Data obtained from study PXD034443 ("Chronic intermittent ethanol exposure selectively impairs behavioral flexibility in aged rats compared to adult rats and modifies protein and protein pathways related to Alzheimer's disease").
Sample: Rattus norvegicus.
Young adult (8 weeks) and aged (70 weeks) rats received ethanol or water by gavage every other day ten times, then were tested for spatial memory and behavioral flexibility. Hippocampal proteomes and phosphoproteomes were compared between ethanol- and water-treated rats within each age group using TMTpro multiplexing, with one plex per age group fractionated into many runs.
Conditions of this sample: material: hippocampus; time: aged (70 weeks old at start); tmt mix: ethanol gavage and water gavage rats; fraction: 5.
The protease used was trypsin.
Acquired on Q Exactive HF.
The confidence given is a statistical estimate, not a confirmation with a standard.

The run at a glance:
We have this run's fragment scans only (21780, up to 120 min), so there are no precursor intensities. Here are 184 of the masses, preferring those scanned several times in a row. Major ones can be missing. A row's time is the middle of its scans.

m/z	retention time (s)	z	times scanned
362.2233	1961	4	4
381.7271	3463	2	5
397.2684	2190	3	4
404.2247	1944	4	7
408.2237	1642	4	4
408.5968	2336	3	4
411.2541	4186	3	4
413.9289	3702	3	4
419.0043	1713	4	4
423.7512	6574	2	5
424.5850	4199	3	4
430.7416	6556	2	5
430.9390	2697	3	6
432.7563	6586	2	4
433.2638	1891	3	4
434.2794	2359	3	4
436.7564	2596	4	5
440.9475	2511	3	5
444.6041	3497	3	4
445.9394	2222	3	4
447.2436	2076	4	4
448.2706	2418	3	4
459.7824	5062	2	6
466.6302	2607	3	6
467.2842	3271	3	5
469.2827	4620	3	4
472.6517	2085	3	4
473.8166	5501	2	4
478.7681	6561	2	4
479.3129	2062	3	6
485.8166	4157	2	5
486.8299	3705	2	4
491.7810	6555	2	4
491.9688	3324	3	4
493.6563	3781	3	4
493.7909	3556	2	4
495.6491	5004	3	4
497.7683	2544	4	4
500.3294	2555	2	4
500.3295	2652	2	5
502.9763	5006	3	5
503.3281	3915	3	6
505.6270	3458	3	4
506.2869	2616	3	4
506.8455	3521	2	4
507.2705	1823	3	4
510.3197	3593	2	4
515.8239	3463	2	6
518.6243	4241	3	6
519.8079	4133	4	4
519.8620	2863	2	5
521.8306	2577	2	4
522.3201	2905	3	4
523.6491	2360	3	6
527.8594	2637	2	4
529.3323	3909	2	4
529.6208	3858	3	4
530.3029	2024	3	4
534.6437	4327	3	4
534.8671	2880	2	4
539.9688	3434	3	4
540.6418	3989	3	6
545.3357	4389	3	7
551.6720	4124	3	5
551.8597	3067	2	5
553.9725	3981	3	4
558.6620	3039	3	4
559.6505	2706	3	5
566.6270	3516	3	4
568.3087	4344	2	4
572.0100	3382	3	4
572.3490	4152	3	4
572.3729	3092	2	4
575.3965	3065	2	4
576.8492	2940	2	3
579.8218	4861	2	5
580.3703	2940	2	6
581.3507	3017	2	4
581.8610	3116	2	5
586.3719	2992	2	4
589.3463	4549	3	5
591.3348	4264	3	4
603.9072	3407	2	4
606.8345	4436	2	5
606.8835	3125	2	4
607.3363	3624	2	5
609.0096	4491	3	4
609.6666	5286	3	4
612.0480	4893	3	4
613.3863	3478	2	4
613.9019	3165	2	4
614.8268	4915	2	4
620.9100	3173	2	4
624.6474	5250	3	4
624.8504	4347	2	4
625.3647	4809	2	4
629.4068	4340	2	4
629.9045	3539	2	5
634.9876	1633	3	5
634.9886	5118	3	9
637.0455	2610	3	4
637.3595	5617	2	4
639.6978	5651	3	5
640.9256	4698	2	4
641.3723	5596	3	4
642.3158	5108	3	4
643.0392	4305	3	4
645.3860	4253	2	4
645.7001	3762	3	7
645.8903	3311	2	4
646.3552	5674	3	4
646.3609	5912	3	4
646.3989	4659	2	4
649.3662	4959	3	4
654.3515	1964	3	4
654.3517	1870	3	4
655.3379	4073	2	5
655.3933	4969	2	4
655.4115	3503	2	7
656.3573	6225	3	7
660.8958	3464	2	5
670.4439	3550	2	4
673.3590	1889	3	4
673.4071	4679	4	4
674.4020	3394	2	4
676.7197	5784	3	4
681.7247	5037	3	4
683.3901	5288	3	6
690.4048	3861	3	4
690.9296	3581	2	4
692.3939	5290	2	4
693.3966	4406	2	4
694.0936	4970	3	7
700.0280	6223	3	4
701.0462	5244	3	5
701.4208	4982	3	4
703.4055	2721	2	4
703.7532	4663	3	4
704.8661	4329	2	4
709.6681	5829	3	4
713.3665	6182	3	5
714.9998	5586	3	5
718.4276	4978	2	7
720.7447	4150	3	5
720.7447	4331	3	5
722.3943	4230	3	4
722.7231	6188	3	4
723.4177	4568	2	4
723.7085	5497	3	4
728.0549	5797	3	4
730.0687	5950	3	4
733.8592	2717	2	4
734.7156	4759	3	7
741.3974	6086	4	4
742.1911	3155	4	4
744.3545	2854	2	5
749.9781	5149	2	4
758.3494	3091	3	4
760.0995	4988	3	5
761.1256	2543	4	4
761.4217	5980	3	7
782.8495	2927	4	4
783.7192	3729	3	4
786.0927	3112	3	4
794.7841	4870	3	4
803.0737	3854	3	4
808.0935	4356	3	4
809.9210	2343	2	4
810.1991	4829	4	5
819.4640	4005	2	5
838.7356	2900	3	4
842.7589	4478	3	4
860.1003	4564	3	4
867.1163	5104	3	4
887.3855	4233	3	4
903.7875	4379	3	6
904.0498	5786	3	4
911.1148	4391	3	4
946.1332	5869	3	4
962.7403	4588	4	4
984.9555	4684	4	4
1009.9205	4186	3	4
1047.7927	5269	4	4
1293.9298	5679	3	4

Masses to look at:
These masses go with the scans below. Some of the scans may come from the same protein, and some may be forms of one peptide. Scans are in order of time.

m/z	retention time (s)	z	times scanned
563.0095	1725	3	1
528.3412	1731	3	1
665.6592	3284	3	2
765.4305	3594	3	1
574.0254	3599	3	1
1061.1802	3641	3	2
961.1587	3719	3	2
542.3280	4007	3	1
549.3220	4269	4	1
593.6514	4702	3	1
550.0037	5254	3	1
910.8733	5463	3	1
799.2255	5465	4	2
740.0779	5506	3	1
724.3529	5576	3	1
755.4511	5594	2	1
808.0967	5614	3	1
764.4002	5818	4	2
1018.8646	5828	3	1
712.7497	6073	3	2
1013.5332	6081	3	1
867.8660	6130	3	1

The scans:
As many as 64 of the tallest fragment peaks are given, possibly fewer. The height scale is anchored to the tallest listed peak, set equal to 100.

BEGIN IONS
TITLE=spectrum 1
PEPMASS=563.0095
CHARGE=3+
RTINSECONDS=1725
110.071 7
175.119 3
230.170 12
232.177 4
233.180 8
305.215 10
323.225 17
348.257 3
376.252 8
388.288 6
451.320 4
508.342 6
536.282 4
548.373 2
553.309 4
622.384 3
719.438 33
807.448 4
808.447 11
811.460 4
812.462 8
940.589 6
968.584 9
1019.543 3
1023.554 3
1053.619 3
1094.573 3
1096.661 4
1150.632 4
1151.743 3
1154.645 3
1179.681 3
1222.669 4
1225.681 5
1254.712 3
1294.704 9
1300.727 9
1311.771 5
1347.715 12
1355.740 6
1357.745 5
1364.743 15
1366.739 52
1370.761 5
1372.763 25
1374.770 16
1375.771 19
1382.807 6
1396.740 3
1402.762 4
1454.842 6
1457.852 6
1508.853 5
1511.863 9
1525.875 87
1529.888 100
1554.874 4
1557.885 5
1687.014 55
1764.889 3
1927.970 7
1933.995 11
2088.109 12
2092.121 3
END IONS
Identified fragments: 305.215: cleaved tag, 348.257: a1, 376.252: b1, 451.320: y1, 508.342: y2, 536.282: b2, 622.384: y3, 719.438: y4, 940.589: a3, 968.584: b3, 1151.743: y5, 1179.681: b5, 1311.771: y6, 1687.014: precursor
Interpretation: [TMTpro]-AC[Carbamidomethyl]K[TMTpro]PNGK[TMTpro]
Match probability: 90%
Source protein: Intersectin 2 (Itsn2, A0A8I6A8K6)

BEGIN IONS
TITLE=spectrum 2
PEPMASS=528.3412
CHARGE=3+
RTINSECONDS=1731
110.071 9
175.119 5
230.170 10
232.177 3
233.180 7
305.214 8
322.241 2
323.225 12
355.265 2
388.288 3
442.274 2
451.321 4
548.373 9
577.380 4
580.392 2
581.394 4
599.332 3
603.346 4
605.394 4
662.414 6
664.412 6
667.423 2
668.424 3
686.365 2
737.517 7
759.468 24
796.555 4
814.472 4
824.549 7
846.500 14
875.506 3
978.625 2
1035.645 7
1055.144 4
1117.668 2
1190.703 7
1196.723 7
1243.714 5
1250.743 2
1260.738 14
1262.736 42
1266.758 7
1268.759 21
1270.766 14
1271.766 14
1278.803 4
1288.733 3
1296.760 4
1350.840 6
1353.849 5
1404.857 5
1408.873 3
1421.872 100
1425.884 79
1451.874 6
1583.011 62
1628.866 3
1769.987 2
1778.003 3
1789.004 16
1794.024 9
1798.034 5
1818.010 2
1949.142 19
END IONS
Identified fragments: 305.214: cleaved tag, 451.321: y1, 548.373: y2, 605.394: y3, 662.414: y4, 737.517: b1, 759.468: y5, 796.555: a2, 824.549: b2, 846.500: y6, 978.625: b4, 1035.645: b5, 1583.011: precursor
Interpretation: [TMTpro]-K[TMTpro]SPGGPK[TMTpro]
Match probability: 90%
Source protein: Apoptosis inhibitor 5 (Api5, B1WC49)

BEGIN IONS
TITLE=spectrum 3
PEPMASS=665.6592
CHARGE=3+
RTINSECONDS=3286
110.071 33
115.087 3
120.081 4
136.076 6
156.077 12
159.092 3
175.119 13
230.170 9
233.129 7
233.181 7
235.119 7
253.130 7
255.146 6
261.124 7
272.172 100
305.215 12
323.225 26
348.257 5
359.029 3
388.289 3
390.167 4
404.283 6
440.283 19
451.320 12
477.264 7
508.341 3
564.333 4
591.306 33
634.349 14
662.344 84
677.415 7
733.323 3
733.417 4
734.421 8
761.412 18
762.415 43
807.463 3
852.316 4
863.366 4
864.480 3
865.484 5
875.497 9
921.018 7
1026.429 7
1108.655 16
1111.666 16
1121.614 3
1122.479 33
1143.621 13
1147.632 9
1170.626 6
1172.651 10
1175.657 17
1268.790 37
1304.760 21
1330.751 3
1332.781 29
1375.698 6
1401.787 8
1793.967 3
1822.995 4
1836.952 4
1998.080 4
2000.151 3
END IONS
Identified fragments: 136.076: imm(Y), 175.119: y1, 255.146: y2-NH3, 272.172: y2, 305.215: cleaved tag, 390.167: int(PYE), 477.264: b2, 591.306: b3, 634.349: a4, 662.344: b4, 733.417: a5, 761.412: b5
Interpretation: [TMTpro]-GDNAVIPYETDEDPR
Match probability: 90%
Source protein: Rho GTPase-activating protein 35 (Arhgap35, P81128)

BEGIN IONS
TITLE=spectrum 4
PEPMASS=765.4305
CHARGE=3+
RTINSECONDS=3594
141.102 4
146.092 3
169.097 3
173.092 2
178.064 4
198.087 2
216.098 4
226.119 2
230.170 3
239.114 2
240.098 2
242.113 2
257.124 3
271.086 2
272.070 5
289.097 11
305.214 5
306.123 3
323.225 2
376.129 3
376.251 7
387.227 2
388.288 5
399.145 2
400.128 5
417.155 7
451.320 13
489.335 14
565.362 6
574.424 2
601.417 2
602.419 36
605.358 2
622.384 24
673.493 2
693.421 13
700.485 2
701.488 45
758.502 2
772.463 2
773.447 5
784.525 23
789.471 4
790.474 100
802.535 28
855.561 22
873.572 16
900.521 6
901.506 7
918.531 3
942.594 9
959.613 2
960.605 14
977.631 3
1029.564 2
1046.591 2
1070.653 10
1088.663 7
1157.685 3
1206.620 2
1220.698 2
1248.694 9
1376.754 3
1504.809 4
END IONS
Identified fragments: 141.102: int(PA-CO), 169.097: int(PA), 173.092: int(TA), 198.087: int(SQ-H2O), 216.098: int(SQ), 226.119: int(QP), 257.124: int(QQ), 289.097: int(QC[Carbamidomethyl]), 305.214: cleaved tag, 376.129: int(SQC[Carbamidomethyl]), 376.251: b1, 387.227: y5-NH3 2+, 417.155: int(QC[Carbamidomethyl]Q), 451.320: y1, 489.335: b2, 565.362: y2, 574.424: a3, 602.419: b3, 605.358: y3-NH3, 622.384: y3, 673.493: a4, 693.421: y4, 701.488: b4, 773.447: y5-NH3, 784.525: b5-H2O, 790.474: y5, 802.535: b5, 855.561: b6-H2O, 873.572: b6, 901.506: y6-NH3, 918.531: y6, 942.594: b7-H2O, 960.605: b7, 1029.564: y7-NH3, 1046.591: y7, 1070.653: b8-H2O, 1088.663: b8, 1206.620: y8, 1220.698: a9, 1248.694: b9, 1376.754: b10, 1504.809: b11
Interpretation: [TMTpro]-ALLVTASQC[Carbamidomethyl]QQPAGNK[TMTpro]
Match probability: 99%
Source protein: Adenylyl cyclase-associated protein 1 (Cap1, Q08163)

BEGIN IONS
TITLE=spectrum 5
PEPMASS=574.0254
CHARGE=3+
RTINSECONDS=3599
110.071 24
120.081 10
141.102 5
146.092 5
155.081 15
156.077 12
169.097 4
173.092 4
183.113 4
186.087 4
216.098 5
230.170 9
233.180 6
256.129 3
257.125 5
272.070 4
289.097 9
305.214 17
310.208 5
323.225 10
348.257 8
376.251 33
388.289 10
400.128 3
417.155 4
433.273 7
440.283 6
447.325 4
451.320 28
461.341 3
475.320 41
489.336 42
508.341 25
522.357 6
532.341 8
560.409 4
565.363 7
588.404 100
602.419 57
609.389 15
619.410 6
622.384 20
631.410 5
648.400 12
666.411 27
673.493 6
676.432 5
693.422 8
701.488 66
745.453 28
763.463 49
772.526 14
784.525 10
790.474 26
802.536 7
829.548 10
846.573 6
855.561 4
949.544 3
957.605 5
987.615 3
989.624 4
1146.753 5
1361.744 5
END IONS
Identified fragments: 155.081: int(PG), 186.087: int(GQ), 216.098: int(GTG), 256.129: int(PGT), 257.125: int(AGQ), 305.214: cleaved tag, 348.257: a1, 376.251: b1, 447.325: a2, 451.320: y1, 475.320: b2, 508.341: y2, 560.409: a3, 588.404: b3, 609.389: y3, 648.400: y4-H2O, 666.411: y4, 673.493: a4, 701.488: b4, 745.453: y5-H2O, 763.463: y5, 772.526: b5, 829.548: b6, 957.605: b7
Interpretation: [TMTpro]-AVLIAGQPGTGK[TMTpro]
Match probability: 99%
Source protein: RuvB-like helicase (Ruvbl2, A0A8I6AAZ0)

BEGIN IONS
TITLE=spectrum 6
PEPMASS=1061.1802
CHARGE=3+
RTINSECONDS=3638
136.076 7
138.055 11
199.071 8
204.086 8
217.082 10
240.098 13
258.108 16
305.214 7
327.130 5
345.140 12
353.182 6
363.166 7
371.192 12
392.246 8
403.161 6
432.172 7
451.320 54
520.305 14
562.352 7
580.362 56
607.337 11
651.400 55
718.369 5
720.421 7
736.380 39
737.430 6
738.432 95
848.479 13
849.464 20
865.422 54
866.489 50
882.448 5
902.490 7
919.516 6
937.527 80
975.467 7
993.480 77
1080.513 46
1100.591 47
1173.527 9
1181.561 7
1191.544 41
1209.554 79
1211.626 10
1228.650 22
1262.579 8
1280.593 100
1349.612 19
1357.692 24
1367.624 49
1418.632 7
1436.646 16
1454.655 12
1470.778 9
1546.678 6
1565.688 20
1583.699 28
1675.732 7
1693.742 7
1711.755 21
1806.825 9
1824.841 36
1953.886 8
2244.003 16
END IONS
Identified fragments: 136.076: imm(Y), 199.071: int(SE-H2O), 217.082: int(SE), 240.098: int(EQ-H2O), 258.108: int(EQ), 305.214: cleaved tag, 327.130: int(QSE-H2O), 345.140: int(QSE), 353.182: int(EQL-H2O), 363.166: int(QYA), 371.192: int(EQL), 392.246: b1, 432.172: int(SSEQ), 451.320: y1, 520.305: b2, 562.352: y2-H2O, 580.362: y2, 607.337: b3, 651.400: y3, 718.369: b4-H2O, 720.421: y4-H2O, 736.380: b4, 738.432: y4, 848.479: y5-H2O, 849.464: y5-NH3, 865.422: b5, 866.489: y5, 919.516: y6-H2O, 937.527: y6, 975.467: b6-H2O, 993.480: b6, 1080.513: b7, 1100.591: y7, 1181.561: a8, 1191.544: b8-H2O, 1209.554: b8, 1211.626: y8-NH3, 1228.650: y8, 1262.579: b9-H2O, 1280.593: b9, 1349.612: b10-H2O, 1357.692: y9, 1367.624: b10, 1436.646: b11-H2O, 1454.655: b11, 1470.778: y10, 1565.688: b12-H2O, 1583.699: b12, 1693.742: b13-H2O, 1711.755: b13, 1806.825: b14-H2O, 1824.841: b14, 1953.886: b15
Interpretation: [TMTpro]-SQSEEQSEASSEQLEQYAQSAEK[TMTpro]
Match probability: 99%
Source protein: Family with sequence similarity 169, member A (Fam169a, A0A8I6G2A6)

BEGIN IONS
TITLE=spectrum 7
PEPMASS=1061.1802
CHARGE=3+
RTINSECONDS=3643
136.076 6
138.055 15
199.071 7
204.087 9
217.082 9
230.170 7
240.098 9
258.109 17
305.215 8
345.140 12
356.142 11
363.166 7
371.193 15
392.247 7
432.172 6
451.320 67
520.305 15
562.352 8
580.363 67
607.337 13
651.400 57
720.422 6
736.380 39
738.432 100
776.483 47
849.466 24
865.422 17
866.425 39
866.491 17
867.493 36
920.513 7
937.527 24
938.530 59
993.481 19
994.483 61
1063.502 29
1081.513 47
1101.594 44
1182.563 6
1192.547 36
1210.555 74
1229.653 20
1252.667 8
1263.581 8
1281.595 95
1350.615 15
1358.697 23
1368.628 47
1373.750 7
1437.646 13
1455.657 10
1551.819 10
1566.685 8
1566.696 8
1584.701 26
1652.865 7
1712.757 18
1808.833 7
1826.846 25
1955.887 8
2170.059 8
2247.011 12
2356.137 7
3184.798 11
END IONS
The same precursor as scan 6 and at about the same time. The peaks in common include scan 6's b5, b6, y1, y2, y3, y4, y5 and y6.
Identified fragments: 136.076: imm(Y), 199.071: int(SE-H2O), 217.082: int(SE), 240.098: int(EQ-H2O), 258.109: int(EQ), 305.215: cleaved tag, 345.140: int(QSE), 363.166: int(QYA), 371.193: int(EQL), 392.247: b1, 432.172: int(SSEQ), 451.320: y1, 520.305: b2, 562.352: y2-H2O, 580.363: y2, 607.337: b3, 651.400: y3, 720.422: y4-H2O, 736.380: b4, 738.432: y4, 849.466: y5-NH3, 865.422: b5, 866.491: y5, 937.527: y6, 993.481: b6, 1566.685: b12-NH3
Interpretation: [TMTpro]-SQSEEQSEASSEQLEQYAQSAEK[TMTpro]
Match probability: 99%
Source protein: Family with sequence similarity 169, member A (Fam169a, A0A8I6G2A6)

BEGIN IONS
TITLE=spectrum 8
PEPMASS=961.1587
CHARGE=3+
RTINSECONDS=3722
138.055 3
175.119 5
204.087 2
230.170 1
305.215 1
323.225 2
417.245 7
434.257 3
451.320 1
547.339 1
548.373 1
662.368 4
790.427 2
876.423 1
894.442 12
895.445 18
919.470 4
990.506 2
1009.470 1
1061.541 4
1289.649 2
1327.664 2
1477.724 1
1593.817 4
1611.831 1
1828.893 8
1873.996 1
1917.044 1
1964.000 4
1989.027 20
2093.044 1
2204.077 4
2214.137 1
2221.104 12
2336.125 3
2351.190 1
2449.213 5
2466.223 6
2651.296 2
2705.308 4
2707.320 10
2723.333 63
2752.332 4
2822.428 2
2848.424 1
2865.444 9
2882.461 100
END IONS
Identified fragments: 175.119: y1, 305.215: cleaved tag, 417.245: y3, 434.257: b1, 547.339: b2, 662.368: b3, 790.427: b4, 894.442: y7, 919.470: b5, 990.506: b6, 1009.470: y8, 1061.541: b7, 1289.649: b9
Interpretation: [TMTpro]-EIDQEAAVEVSQLRDPQHDLER
Match probability: 99%
Source protein: Cytochrome b-c1 complex subunit Rieske, mitochondrial (Uqcrfs1, P20788)

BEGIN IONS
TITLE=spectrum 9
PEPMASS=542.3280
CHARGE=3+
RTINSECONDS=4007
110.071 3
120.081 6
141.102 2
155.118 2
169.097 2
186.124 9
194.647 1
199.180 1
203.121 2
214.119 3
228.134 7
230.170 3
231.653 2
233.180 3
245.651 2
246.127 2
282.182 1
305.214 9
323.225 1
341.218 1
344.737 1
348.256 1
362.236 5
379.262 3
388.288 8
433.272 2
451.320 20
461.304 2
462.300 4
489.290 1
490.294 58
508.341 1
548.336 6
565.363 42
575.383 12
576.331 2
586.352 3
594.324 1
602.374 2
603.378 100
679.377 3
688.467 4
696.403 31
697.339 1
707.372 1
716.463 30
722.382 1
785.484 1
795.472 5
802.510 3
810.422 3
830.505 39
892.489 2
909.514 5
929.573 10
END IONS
Identified fragments: 186.124: int(NV-CO), 214.119: int(NV), 228.134: int(IN), 305.214: cleaved tag, 341.218: int(LIN), 362.236: b1, 451.320: y1, 462.300: a2, 490.294: b2, 548.336: y2-NH3, 565.363: y2, 575.383: a3, 586.352: b3-NH3, 603.378: b3, 679.377: y3-NH3, 688.467: a4, 696.403: y3, 716.463: b4, 795.472: y4, 802.510: a5, 830.505: b5, 892.489: y5-NH3, 909.514: y5, 929.573: b6
Interpretation: [TMTpro]-GQLINVMNK[TMTpro]
Match probability: 99%
Source protein: Intersectin 2 (Itsn2, A0A8I6A8K6)

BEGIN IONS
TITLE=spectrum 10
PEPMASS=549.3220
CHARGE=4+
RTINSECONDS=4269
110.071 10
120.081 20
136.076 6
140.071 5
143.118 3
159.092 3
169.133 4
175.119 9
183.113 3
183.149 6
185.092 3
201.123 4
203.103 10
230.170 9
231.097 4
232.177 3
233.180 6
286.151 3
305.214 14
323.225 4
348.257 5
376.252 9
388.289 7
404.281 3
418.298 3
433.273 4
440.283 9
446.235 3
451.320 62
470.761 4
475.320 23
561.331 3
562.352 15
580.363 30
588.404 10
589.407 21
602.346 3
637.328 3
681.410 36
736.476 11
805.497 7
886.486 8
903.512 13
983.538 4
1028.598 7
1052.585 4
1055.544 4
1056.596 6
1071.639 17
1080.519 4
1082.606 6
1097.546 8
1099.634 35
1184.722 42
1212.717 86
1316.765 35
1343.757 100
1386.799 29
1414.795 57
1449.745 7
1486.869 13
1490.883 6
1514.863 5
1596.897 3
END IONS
Identified fragments: 159.092: imm(W), 183.113: int(VT-H2O), 201.123: int(VT), 203.103: int(TE-CO), 231.097: int(TE), 305.214: cleaved tag, 433.273: b1, 451.320: y1, 561.331: b2, 562.352: y2-H2O, 580.363: y2, 681.410: y3, 886.486: b4-NH3, 903.512: b4, 983.538: b5-NH3, 1071.639: a6, 1082.606: b6-NH3, 1099.634: b6, 1184.722: a7, 1212.717: b7, 1343.757: b8, 1386.799: a9, 1414.795: b9, 1596.897: b11-H2O
Interpretation: [TMTpro]-QQWRPVLMAVTEK[TMTpro]
Match probability: 99%
Source protein: Beta-2-syntrophin (Sntb2, D3ZMX6)

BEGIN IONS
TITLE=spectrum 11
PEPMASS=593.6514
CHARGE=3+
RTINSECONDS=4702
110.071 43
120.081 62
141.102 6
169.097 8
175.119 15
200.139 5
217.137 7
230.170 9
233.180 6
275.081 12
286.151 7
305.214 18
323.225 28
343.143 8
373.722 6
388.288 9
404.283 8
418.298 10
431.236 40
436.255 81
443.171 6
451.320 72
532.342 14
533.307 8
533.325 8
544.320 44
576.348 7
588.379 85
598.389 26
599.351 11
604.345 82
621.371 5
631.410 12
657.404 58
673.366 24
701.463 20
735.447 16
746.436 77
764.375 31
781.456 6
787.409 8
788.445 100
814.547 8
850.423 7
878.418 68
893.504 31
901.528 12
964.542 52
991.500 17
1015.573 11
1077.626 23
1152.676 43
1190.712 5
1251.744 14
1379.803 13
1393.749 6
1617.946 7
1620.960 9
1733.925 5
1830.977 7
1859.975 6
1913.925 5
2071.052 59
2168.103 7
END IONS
Identified fragments: 175.119: y1, 286.151: y2-NH3, 305.214: cleaved tag, 431.236: y4, 436.255: b1, 443.171: int(PAC[Carbamidomethyl]N), 533.307: b2, 544.320: y5, 576.348: a3, 604.345: b3, 657.404: y6, 764.375: b4, 788.445: y7, 850.423: a5, 878.418: b5, 901.528: y8, 991.500: b6, 1015.573: y9
Interpretation: [TMTpro]-MPAC[Carbamidomethyl]NIMLLGAQR
Match probability: 99%
Source protein: U4/U6 small nuclear ribonucleoprotein Prp31 (Prpf31, A6KS26)
Further peaks fit a co-eluting peptide: [TMTpro]-LNVDFALIHK[TMTpro], 3+, precursor 593.37. Ions: 451.320: y1, 532.342: b2, 588.379: y2, 631.410: b3, 701.463: y3, 746.436: b4, 814.547: y4, 893.504: b5, 964.542: b6, 1077.626: b7, 1190.712: b8

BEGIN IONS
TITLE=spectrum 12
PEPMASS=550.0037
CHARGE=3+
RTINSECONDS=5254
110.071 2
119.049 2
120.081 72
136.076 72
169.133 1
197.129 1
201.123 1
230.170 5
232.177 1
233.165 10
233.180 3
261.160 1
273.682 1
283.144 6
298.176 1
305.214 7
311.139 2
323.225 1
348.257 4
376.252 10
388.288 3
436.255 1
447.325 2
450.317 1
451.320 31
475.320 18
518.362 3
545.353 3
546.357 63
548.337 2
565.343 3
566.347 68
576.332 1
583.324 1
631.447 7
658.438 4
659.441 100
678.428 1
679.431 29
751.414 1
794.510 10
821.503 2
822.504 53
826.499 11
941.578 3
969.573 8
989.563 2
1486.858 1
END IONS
Identified fragments: 120.081: imm(F), 136.076: imm(Y), 233.165: int(FI-CO), 261.160: int(FI), 283.144: int(YF-CO), 305.214: cleaved tag, 311.139: int(YF), 348.257: a1, 376.252: b1, 447.325: a2, 451.320: y1, 475.320: b2, 518.362: a3, 546.357: b3, 548.337: y2-H2O, 566.347: y2, 631.447: a4, 659.441: b4, 679.431: y3, 794.510: a5, 822.504: b5, 826.499: y4, 941.578: a6, 969.573: b6, 989.563: y5
Interpretation: [TMTpro]-AVALYFIDK[TMTpro]
Match probability: 99%
Source protein: DNA topoisomerase 1 (Top1, Q9WUL0) (or a close relative)

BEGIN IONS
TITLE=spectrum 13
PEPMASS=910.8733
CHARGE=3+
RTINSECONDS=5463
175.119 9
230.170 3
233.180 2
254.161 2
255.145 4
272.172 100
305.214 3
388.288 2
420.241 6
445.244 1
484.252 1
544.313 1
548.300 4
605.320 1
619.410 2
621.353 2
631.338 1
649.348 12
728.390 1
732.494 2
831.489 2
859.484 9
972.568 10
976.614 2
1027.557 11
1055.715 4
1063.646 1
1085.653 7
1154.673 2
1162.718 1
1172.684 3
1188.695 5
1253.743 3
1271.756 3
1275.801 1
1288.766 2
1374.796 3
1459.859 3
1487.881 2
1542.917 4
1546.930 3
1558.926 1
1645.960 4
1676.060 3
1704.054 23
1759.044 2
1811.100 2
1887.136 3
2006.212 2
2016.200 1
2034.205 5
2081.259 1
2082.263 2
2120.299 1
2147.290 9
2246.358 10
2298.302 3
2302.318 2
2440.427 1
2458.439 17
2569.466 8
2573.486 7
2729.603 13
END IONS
Identified fragments: 175.119: y1, 254.161: y2-H2O, 255.145: y2-NH3, 272.172: y2, 305.214: cleaved tag, 420.241: b1, 445.244: int(PSFL), 484.252: y4, 544.313: int(PSFLV), 548.300: b2, 619.410: int(SVK[TMTpro]), 621.353: a3, 631.338: b3-H2O, 649.348: b3, 728.390: b4-H2O, 732.494: int(LSVK[TMTpro]), 831.489: a5, 859.484: b5, 972.568: b6, 1027.557: y9, 1085.653: b7, 1154.673: b8-H2O, 1172.684: b8, 1253.743: b9-H2O, 1271.756: b9, 1459.859: y10, 1558.926: y11, 1645.960: y12, 1676.060: a10, 1704.054: b10, 1759.044: y13, 2082.263: y16
Interpretation: [TMTpro]-DQTPLILSVK[TMTpro]PSFLVPDPR
Match probability: 99%
Source protein: KIAA1549 homolog (Kiaa1549, D3Z9D0)

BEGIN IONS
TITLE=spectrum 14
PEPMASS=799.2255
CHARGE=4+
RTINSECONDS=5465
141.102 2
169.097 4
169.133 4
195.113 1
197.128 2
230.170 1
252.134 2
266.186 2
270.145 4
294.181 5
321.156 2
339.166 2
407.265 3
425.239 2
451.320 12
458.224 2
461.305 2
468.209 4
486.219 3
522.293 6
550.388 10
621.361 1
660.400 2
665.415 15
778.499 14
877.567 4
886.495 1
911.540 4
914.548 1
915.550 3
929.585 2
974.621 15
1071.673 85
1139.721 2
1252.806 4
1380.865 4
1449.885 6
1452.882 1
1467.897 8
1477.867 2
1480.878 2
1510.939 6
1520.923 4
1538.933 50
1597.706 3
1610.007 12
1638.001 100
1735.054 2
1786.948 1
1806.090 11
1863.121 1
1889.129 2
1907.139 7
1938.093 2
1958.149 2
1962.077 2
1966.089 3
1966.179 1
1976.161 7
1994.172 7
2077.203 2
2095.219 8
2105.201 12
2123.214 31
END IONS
Identified fragments: 141.102: int(PA-CO), 169.097: int(PA), 169.133: int(VP-CO), 195.113: int(PP), 197.128: int(VP), 252.134: int(PAT-H2O), 270.145: int(PAT), 294.181: int(PPV), 407.265: int(PPVL), 425.239: int(PVLD), 451.320: y1, 461.305: b2, 486.219: int(PATSE), 522.293: int(PPVLD), 550.388: y2, 621.361: int(PPVLDV), 660.400: b5, 665.415: y3, 778.499: y4, 877.567: y5, 929.585: b7, 974.621: y6, 1071.673: y7, 1139.721: b9, 1252.806: b10, 1380.865: b11, 1449.885: b12-H2O, 1467.897: b12, 1510.939: a13, 1520.923: b13-H2O, 1538.933: b13, 1610.007: a14, 1638.001: b14, 1735.054: b15, 1806.090: b16, 1889.129: b17-H2O, 1907.139: b17, 1966.179: a18, 1976.161: b18-H2O, 1994.172: b18, 2095.219: a19, 2105.201: b19-H2O, 2123.214: b19
Interpretation: [TMTpro]-GVAGALRPLLQSAVPATSEPPVLDVK[TMTpro]
Match probability: 99%
Source protein: Cytochrome b-c1 complex subunit Rieske, mitochondrial (Uqcrfs1, P20788)

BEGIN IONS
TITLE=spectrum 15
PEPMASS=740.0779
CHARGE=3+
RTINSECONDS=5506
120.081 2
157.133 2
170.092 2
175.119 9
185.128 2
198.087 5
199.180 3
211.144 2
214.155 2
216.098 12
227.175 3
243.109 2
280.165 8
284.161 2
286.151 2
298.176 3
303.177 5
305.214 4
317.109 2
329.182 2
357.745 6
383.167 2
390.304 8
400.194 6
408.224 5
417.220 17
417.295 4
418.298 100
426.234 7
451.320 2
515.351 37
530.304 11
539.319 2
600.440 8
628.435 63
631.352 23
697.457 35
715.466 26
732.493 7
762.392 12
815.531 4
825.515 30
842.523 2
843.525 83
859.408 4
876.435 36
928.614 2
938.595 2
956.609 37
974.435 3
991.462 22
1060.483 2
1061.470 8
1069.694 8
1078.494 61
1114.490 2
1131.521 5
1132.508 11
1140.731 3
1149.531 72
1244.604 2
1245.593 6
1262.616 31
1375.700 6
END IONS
Identified fragments: 157.133: int(LA-CO), 175.119: y1, 185.128: int(LA), 198.087: int(SQ-H2O), 199.180: int(LL-CO), 211.144: int(PL), 216.098: int(SQ), 227.175: int(LL), 243.109: int(NQ), 280.165: int(PLS-H2O), 286.151: y2-NH3, 298.176: int(PLS), 303.177: y2, 305.214: cleaved tag, 317.109: int(SDN), 329.182: int(LSQ), 390.304: a1, 400.194: y3-NH3, 417.220: y3, 418.298: b1, 426.234: int(PLSQ), 515.351: b2, 530.304: y4, 539.319: int(PLSQL), 600.440: a3, 628.435: b3, 631.352: y5, 697.457: b4-H2O, 715.466: b4, 762.392: y6, 815.531: a5, 825.515: b5-H2O, 843.525: b5, 859.408: y7-NH3, 876.435: y7, 928.614: a6, 938.595: b6-H2O, 956.609: b6, 974.435: y8-NH3, 991.462: y8, 1060.483: y9-H2O, 1061.470: y9-NH3, 1069.694: b7, 1078.494: y9, 1131.521: y10-H2O, 1132.508: y10-NH3, 1140.731: b8, 1149.531: y10, 1244.604: y11-H2O, 1245.593: y11-NH3, 1262.616: y11, 1375.700: y12
Interpretation: [TMTpro]-IPLSQLLASDNMTINQR
Match probability: 99%
Source protein: Extended synaptotagmin 2 (Esyt2, A0ABK0L8J3)

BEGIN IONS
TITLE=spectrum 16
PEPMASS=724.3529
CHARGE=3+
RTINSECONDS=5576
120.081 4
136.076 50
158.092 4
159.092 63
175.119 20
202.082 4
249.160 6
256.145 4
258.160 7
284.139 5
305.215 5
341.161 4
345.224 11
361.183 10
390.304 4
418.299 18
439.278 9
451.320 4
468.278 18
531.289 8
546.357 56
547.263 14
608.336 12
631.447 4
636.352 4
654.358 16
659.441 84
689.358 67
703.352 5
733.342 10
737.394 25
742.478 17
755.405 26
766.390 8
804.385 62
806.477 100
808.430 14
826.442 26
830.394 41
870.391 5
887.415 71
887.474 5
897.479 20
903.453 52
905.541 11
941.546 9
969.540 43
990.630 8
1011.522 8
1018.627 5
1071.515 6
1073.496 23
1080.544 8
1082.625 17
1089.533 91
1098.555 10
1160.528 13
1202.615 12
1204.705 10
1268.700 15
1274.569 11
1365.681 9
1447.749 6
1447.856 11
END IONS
Identified fragments: 136.076: imm(Y), 158.092: y1-NH3, 159.092: imm(W), 175.119: y1, 305.215: cleaved tag, 341.161: int(WGP), 361.183: y3, 468.278: b1, 547.263: y4, 636.352: b2-H2O, 654.358: b2, 733.342: y5, 737.394: b3-H2O, 755.405: b3, 808.430: b4-H2O, 826.442: b4, 830.394: y6, 870.391: y7-NH3, 887.415: y7, 897.479: b5, 1011.522: b6, 1073.496: y8, 1080.544: b7-H2O, 1098.555: b7, 1160.528: y9, 1274.569: y10
Interpretation: [TMTpro]-YWTAANSWGPWWGER
Match probability: 99%
Source protein: Tubulointerstitial nephritis antigen-like (Tinagl1, Q9EQT5)
Further peaks fit a co-eluting peptide: [TMTpro]-IQLM[Oxidation]YIWVDGTGEGLR, 3+, precursor 724.39. Ions: 345.224: y3, 531.289: y5, 546.357: b2, 659.441: b3, 689.358: y7, 804.385: y8, 806.477: b4, 903.453: y9, 969.540: b5, 1082.625: b6, 1089.533: y10, 1202.615: y11, 1268.700: b7, 1365.681: y12

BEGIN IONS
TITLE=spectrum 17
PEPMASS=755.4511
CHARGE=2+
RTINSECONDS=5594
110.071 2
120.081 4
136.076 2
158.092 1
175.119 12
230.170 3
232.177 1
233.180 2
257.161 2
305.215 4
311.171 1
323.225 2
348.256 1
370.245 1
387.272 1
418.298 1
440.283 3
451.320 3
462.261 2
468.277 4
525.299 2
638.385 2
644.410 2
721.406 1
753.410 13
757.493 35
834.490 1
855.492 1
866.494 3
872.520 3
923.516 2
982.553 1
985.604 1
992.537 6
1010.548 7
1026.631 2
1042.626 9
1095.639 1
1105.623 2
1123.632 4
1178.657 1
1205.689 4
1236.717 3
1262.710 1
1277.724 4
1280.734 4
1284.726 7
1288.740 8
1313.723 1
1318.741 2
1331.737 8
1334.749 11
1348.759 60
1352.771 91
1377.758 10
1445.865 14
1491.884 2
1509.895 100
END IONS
Identified fragments: 136.076: imm(Y), 158.092: y1-NH3, 175.119: y1, 257.161: y2-NH3, 305.215: cleaved tag, 370.245: y3-NH3, 387.272: y3, 440.283: a1, 468.277: b1, 525.299: b2, 638.385: b3, 644.410: y6, 753.410: b4, 757.493: y7, 855.492: y8-NH3, 866.494: b5, 872.520: y8, 923.516: b6, 982.553: a7, 985.604: y9, 992.537: b7-H2O, 1010.548: b7, 1042.626: y10, 1095.639: a8, 1105.623: b8-H2O, 1123.632: b8, 1236.717: b9, 1509.895: precursor
Interpretation: [TMTpro]-YGLDLGSLLVR
Match probability: 99%
Source protein: Regulator of G-protein signaling 12 (Rgs12, O08774)

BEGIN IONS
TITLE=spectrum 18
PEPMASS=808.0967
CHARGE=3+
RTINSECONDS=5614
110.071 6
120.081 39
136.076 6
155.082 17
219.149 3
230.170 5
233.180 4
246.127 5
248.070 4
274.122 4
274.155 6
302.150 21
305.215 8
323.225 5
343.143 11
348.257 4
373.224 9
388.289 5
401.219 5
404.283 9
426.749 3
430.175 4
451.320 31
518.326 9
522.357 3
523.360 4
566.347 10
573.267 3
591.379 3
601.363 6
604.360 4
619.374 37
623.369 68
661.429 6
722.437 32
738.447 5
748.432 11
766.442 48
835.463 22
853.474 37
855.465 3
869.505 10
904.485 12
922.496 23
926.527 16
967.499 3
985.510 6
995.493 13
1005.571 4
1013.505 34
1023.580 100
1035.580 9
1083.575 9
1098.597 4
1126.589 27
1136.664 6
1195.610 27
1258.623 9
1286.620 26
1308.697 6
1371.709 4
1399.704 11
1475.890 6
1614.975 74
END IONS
Identified fragments: 120.081: imm(F), 155.082: int(PG), 246.127: int(C[Carbamidomethyl]L-CO), 248.070: int(SC[Carbamidomethyl]), 274.122: int(C[Carbamidomethyl]L), 302.150: int(PGF), 305.215: cleaved tag, 401.219: int(PGFV), 404.283: b1, 451.320: y1, 518.326: b2, 566.347: y2, 573.267: int(PGFVGD), 591.379: a3, 601.363: b3-H2O, 619.374: b3, 623.369: y3, 722.437: y4, 738.447: a4, 748.432: b4-H2O, 766.442: b4, 835.463: b5-H2O, 853.474: b5, 869.505: y5, 926.527: y6, 985.510: a6, 995.493: b6-H2O, 1005.571: y7-H2O, 1013.505: b6, 1023.580: y7, 1098.597: a7, 1126.589: b7, 1136.664: y8, 1258.623: a8, 1286.620: b8, 1371.709: a9, 1399.704: b9
Interpretation: [TMTpro]-VNTFSC[Carbamidomethyl]LC[Carbamidomethyl]LPGFVGDK[TMTpro]
Match probability: 99%
Source protein: Neurogenic locus notch homolog protein 2 (Notch2, Q9QW30)

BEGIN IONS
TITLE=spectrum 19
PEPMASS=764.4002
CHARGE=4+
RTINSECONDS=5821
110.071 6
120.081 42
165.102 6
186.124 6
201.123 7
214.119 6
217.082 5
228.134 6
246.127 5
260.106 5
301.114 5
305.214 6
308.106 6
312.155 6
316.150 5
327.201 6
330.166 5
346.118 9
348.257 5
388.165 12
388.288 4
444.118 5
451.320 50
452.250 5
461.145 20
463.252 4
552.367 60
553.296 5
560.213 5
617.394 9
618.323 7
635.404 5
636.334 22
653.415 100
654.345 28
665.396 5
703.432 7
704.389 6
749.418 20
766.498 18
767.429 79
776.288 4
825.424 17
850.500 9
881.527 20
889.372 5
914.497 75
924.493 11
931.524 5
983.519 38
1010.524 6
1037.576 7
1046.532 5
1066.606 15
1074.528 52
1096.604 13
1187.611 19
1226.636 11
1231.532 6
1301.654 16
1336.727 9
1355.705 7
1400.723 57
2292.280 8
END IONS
Identified fragments: 120.081: imm(F), 186.124: int(NV-CO), 201.123: int(LS), 214.119: int(NV), 217.082: int(SE), 228.134: int(IN), 260.106: int(VC[Carbamidomethyl]), 301.114: int(GQD), 305.214: cleaved tag, 308.106: int(FC[Carbamidomethyl]), 312.155: int(LSE-H2O), 316.150: int(SEV), 327.201: int(INV), 330.166: int(LSE), 346.118: int(C[Carbamidomethyl]GQ), 388.165: int(C[Carbamidomethyl]IN), 451.320: y1, 452.250: b1, 461.145: int(C[Carbamidomethyl]GQD), 463.252: int(TTLF), 552.367: y2, 553.296: b2, 635.404: y3-H2O, 636.334: b3-H2O, 653.415: y3, 654.345: b3, 703.432: b4-CH4SO, 749.418: b4-H2O, 766.498: y4, 767.429: b4, 850.500: b5-CH4SO, 881.527: y5, 914.497: b5, 1010.524: b6-CH4SO, 1046.532: a6, 1066.606: y7, 1074.528: b6, 1187.611: b7, 1226.636: y8, 1301.654: b8, 1336.727: b9-CH4SO, 1400.723: b9
Interpretation: [TMTpro]-M[Oxidation]TTLFC[Carbamidomethyl]INVLSEVC[Carbamidomethyl]GQDITTK[TMTpro]
Match probability: 99%
Source protein: Protein phosphatase 2 scaffold subunit A alpha (Ppp2r1a, A0ABK0LN53)

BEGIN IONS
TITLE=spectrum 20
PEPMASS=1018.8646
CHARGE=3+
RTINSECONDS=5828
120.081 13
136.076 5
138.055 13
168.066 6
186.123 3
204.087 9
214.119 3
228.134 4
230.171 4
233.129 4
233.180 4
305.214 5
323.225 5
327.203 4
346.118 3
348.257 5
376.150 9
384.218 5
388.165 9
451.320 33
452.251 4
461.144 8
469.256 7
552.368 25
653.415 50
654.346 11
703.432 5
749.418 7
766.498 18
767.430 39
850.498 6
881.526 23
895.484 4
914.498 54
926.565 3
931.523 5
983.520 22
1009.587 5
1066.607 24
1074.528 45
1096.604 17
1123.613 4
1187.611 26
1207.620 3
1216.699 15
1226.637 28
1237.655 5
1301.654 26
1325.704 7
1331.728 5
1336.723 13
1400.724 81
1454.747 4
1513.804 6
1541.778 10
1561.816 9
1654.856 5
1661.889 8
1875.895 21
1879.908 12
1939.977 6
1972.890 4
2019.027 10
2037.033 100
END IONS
The same neutral mass as scan 19, at another charge and at about the same time. Shared peaks include that scan's b9, y1, y2, y3, y4, y5, y7 and y8.
Identified fragments: 120.081: imm(F), 186.123: int(NV-CO), 214.119: int(NV), 228.134: int(IN), 305.214: cleaved tag, 327.203: int(INV), 346.118: int(C[Carbamidomethyl]GQ), 388.165: int(C[Carbamidomethyl]IN), 451.320: y1, 452.251: b1, 461.144: int(C[Carbamidomethyl]GQD), 552.368: y2, 653.415: y3, 654.346: b3, 703.432: b4-CH4SO, 749.418: b4-H2O, 766.498: y4, 767.430: b4, 850.498: b5-CH4SO, 881.526: y5, 914.498: b5, 1009.587: y6, 1066.607: y7, 1074.528: b6, 1123.613: b7-CH4SO, 1187.611: b7, 1226.637: y8, 1237.655: b8-CH4SO, 1301.654: b8, 1325.704: y9, 1336.723: b9-CH4SO, 1400.724: b9, 1454.747: y10, 1513.804: b10, 1541.778: y11, 1654.856: y12
Interpretation: [TMTpro]-M[Oxidation]TTLFC[Carbamidomethyl]INVLSEVC[Carbamidomethyl]GQDITTK[TMTpro]
Match probability: 99%
Source protein: Protein phosphatase 2 scaffold subunit A alpha (Ppp2r1a, A0ABK0LN53)

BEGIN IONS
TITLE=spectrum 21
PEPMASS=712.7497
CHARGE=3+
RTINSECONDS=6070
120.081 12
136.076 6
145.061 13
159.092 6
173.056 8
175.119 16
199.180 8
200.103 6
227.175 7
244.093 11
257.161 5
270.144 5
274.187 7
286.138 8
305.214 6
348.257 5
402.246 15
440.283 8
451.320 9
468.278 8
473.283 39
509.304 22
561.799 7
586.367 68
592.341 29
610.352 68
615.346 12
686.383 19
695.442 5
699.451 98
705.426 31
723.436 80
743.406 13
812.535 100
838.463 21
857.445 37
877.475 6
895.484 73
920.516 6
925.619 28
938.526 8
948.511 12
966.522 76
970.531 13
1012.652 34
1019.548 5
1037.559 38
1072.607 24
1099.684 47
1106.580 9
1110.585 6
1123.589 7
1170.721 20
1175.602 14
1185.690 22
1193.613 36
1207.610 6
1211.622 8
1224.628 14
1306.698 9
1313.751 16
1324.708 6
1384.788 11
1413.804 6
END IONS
Identified fragments: 120.081: imm(F), 145.061: int(N[Deamidated]G-CO), 173.056: int(N[Deamidated]G), 175.119: y1, 199.180: int(LL-CO), 200.103: int(AQ), 227.175: int(LL), 244.093: int(N[Deamidated]GA), 257.161: y2-NH3, 274.187: y2, 286.138: int(LN[Deamidated]G), 305.214: cleaved tag, 402.246: y3, 473.283: y4, 509.304: b2, 586.367: y5, 592.341: b3-H2O, 610.352: b3, 695.442: a4, 699.451: y6, 705.426: b4-H2O, 723.436: b4, 812.535: y7, 838.463: b5, 877.475: b6-H2O, 895.484: b6, 925.619: y8, 938.526: a7, 948.511: b7-H2O, 966.522: b7, 1012.652: y9, 1019.548: b8-H2O, 1037.559: b8, 1099.684: y10, 1106.580: b9-H2O, 1170.721: y11, 1193.613: b10-H2O, 1211.622: b10, 1306.698: b11-H2O, 1324.708: b11, 1413.804: y14
Interpretation: [TMTpro]-GFTLN[Deamidated]GAASSLLIIAQVR
Match probability: 99%
Source protein: Leucine-rich PPR motif-containing protein, mitochondrial (Lrpprc, Q5SGE0)

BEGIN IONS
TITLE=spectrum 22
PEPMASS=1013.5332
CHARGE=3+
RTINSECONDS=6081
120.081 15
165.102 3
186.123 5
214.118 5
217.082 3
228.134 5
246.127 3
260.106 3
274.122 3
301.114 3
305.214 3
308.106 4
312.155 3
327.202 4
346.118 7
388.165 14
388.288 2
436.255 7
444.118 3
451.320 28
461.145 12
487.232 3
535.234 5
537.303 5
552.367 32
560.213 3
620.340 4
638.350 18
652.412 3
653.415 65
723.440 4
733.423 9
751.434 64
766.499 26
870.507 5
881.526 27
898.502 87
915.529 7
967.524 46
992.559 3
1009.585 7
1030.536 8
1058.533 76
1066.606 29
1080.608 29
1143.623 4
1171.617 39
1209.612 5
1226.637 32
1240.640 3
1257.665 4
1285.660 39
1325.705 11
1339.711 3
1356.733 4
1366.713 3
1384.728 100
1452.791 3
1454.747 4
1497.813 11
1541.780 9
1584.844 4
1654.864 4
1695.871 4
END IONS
Relative to scan 19, this peptide measures about 15.99 Da lighter. The peaks in common include scan 19's y1, y2, y3, y4, y5, y7 and y8. Shifted by that mass: scan 19's b1 to 436.255, b2 to 537.303, b3 to 638.350, b4 to 751.434, b5 to 898.502.
Identified fragments: 120.081: imm(F), 186.123: int(NV-CO), 214.118: int(NV), 217.082: int(SE), 228.134: int(IN), 246.127: int(C[Carbamidomethyl]I-CO), 260.106: int(VC[Carbamidomethyl]), 274.122: int(C[Carbamidomethyl]I), 301.114: int(GQD), 305.214: cleaved tag, 308.106: int(FC[Carbamidomethyl]), 327.202: int(INV), 346.118: int(C[Carbamidomethyl]GQ), 388.165: int(C[Carbamidomethyl]IN), 436.255: b1, 451.320: y1, 461.145: int(C[Carbamidomethyl]GQD), 487.232: int(C[Carbamidomethyl]INV), 535.234: int(FC[Carbamidomethyl]IN), 537.303: b2, 552.367: y2, 620.340: b3-H2O, 638.350: b3, 653.415: y3, 723.440: a4, 733.423: b4-H2O, 751.434: b4, 766.499: y4, 870.507: a5, 881.526: y5, 898.502: b5, 992.559: y6-NH3, 1009.585: y6, 1030.536: a6, 1058.533: b6, 1066.606: y7, 1143.623: a7, 1171.617: b7, 1209.612: y8-NH3, 1226.637: y8, 1257.665: a8, 1285.660: b8, 1325.705: y9, 1356.733: a9, 1366.713: b9-H2O, 1384.728: b9, 1454.747: y10, 1497.813: b10, 1541.780: y11, 1584.844: b11, 1654.864: y12, 1695.871: b12-H2O
Interpretation: [TMTpro]-MTTLFC[Carbamidomethyl]INVLSEVC[Carbamidomethyl]GQDITTK[TMTpro]
Match probability: 99%
Source protein: Protein phosphatase 2 scaffold subunit A alpha (Ppp2r1a, A0ABK0LN53)

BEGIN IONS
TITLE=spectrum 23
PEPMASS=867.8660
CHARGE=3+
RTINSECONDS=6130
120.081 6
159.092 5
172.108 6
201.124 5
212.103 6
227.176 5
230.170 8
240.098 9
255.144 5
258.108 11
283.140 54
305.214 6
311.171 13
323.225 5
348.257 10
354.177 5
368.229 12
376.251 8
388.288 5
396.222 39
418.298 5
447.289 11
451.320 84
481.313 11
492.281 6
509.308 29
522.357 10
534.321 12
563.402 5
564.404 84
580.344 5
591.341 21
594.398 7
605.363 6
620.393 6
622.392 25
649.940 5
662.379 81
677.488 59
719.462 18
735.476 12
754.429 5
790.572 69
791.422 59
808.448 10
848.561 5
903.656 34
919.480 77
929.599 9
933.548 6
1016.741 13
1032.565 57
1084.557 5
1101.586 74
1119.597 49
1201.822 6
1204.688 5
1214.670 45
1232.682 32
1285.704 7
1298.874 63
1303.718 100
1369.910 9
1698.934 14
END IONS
Identified fragments: 201.124: int(LS), 227.176: int(LI), 240.098: int(EQ-H2O), 258.108: int(EQ), 283.140: int(PGQ), 305.214: cleaved tag, 348.257: a1, 354.177: int(APGQ), 376.251: b1, 396.222: int(PGQL), 447.289: b2, 451.320: y1, 509.308: int(PGQLI), 534.321: b3, 564.404: y2, 591.341: b4, 622.392: int(PGQLIL), 649.940: y9 2+, 662.379: b5, 677.488: y3, 790.572: y4, 791.422: b6, 903.656: y5, 919.480: b7, 1016.741: y6, 1032.565: b8, 1101.586: b9-H2O, 1119.597: b9, 1201.822: y8, 1204.688: a10, 1214.670: b10-H2O, 1232.682: b10, 1285.704: b11-H2O, 1298.874: y9, 1303.718: b11, 1369.910: y10, 1698.934: b15
Interpretation: [TMTpro]-AASGAEQLSLAPGQLILILK[TMTpro]
Match probability: 99%
Source protein: Intersectin 2 (Itsn2, A0A8I6A8K6)

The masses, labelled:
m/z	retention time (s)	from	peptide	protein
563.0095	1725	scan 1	[TMTpro]-AC[Carbamidomethyl]K[TMTpro]PNGK[TMTpro]	Itsn2
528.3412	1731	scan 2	[TMTpro]-K[TMTpro]SPGGPK[TMTpro]	Api5
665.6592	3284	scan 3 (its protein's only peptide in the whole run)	[TMTpro]-GDNAVIPYETDEDPR	Arhgap35 (rests on one peptide)
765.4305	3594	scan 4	[TMTpro]-ALLVTASQC[Carbamidomethyl]QQPAGNK[TMTpro]	Cap1
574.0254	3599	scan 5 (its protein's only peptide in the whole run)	[TMTpro]-AVLIAGQPGTGK[TMTpro]	Ruvbl2 (rests on one peptide)
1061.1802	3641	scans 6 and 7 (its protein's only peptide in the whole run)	[TMTpro]-SQSEEQSEASSEQLEQYAQSAEK[TMTpro]	Fam169a (rests on one peptide)
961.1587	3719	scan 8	[TMTpro]-EIDQEAAVEVSQLRDPQHDLER	Uqcrfs1
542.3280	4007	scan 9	[TMTpro]-GQLINVMNK[TMTpro]	Itsn2
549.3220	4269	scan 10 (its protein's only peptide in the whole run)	[TMTpro]-QQWRPVLMAVTEK[TMTpro]	Sntb2 (rests on one peptide)
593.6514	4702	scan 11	[TMTpro]-MPAC[Carbamidomethyl]NIMLLGAQR	Prpf31
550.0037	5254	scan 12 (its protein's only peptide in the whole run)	[TMTpro]-AVALYFIDK[TMTpro]	Top1 (or a close relative) (rests on one peptide)
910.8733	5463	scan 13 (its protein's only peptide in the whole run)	[TMTpro]-DQTPLILSVK[TMTpro]PSFLVPDPR	KIAA1549 homolog (D3Z9D0) (rests on one peptide)
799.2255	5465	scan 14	[TMTpro]-GVAGALRPLLQSAVPATSEPPVLDVK[TMTpro]	Uqcrfs1
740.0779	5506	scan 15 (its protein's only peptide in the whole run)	[TMTpro]-IPLSQLLASDNMTINQR	Esyt2 (rests on one peptide)
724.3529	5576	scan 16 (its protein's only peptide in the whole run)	[TMTpro]-YWTAANSWGPWWGER	Tinagl1 (rests on one peptide)
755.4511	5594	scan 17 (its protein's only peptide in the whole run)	[TMTpro]-YGLDLGSLLVR	Rgs12 (rests on one peptide)
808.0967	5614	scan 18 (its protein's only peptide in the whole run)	[TMTpro]-VNTFSC[Carbamidomethyl]LC[Carbamidomethyl]LPGFVGDK[TMTpro]	Notch2 (rests on one peptide)
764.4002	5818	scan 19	[TMTpro]-M[Oxidation]TTLFC[Carbamidomethyl]INVLSEVC[Carbamidomethyl]GQDITTK[TMTpro]	Ppp2r1a
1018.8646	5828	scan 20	[TMTpro]-M[Oxidation]TTLFC[Carbamidomethyl]INVLSEVC[Carbamidomethyl]GQDITTK[TMTpro]	Ppp2r1a
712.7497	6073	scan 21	[TMTpro]-GFTLN[Deamidated]GAASSLLIIAQVR	Lrpprc
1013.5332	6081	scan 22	[TMTpro]-MTTLFC[Carbamidomethyl]INVLSEVC[Carbamidomethyl]GQDITTK[TMTpro]	Ppp2r1a
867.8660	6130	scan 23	[TMTpro]-AASGAEQLSLAPGQLILILK[TMTpro]	Itsn2

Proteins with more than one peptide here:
- Scans 1, 9 and 23: 3 peptides of Intersectin 2 (Itsn2, A0A8I6A8K6). These scans cover residues 1084-1103, 1170-1178 and 1602-1608 of its 1716 residues.
- Scans 8 and 14: 2 peptides of Cytochrome b-c1 complex subunit Rieske, mitochondrial (Uqcrfs1, P20788). These scans cover residues 21-46 and 183-204 of its 274 residues.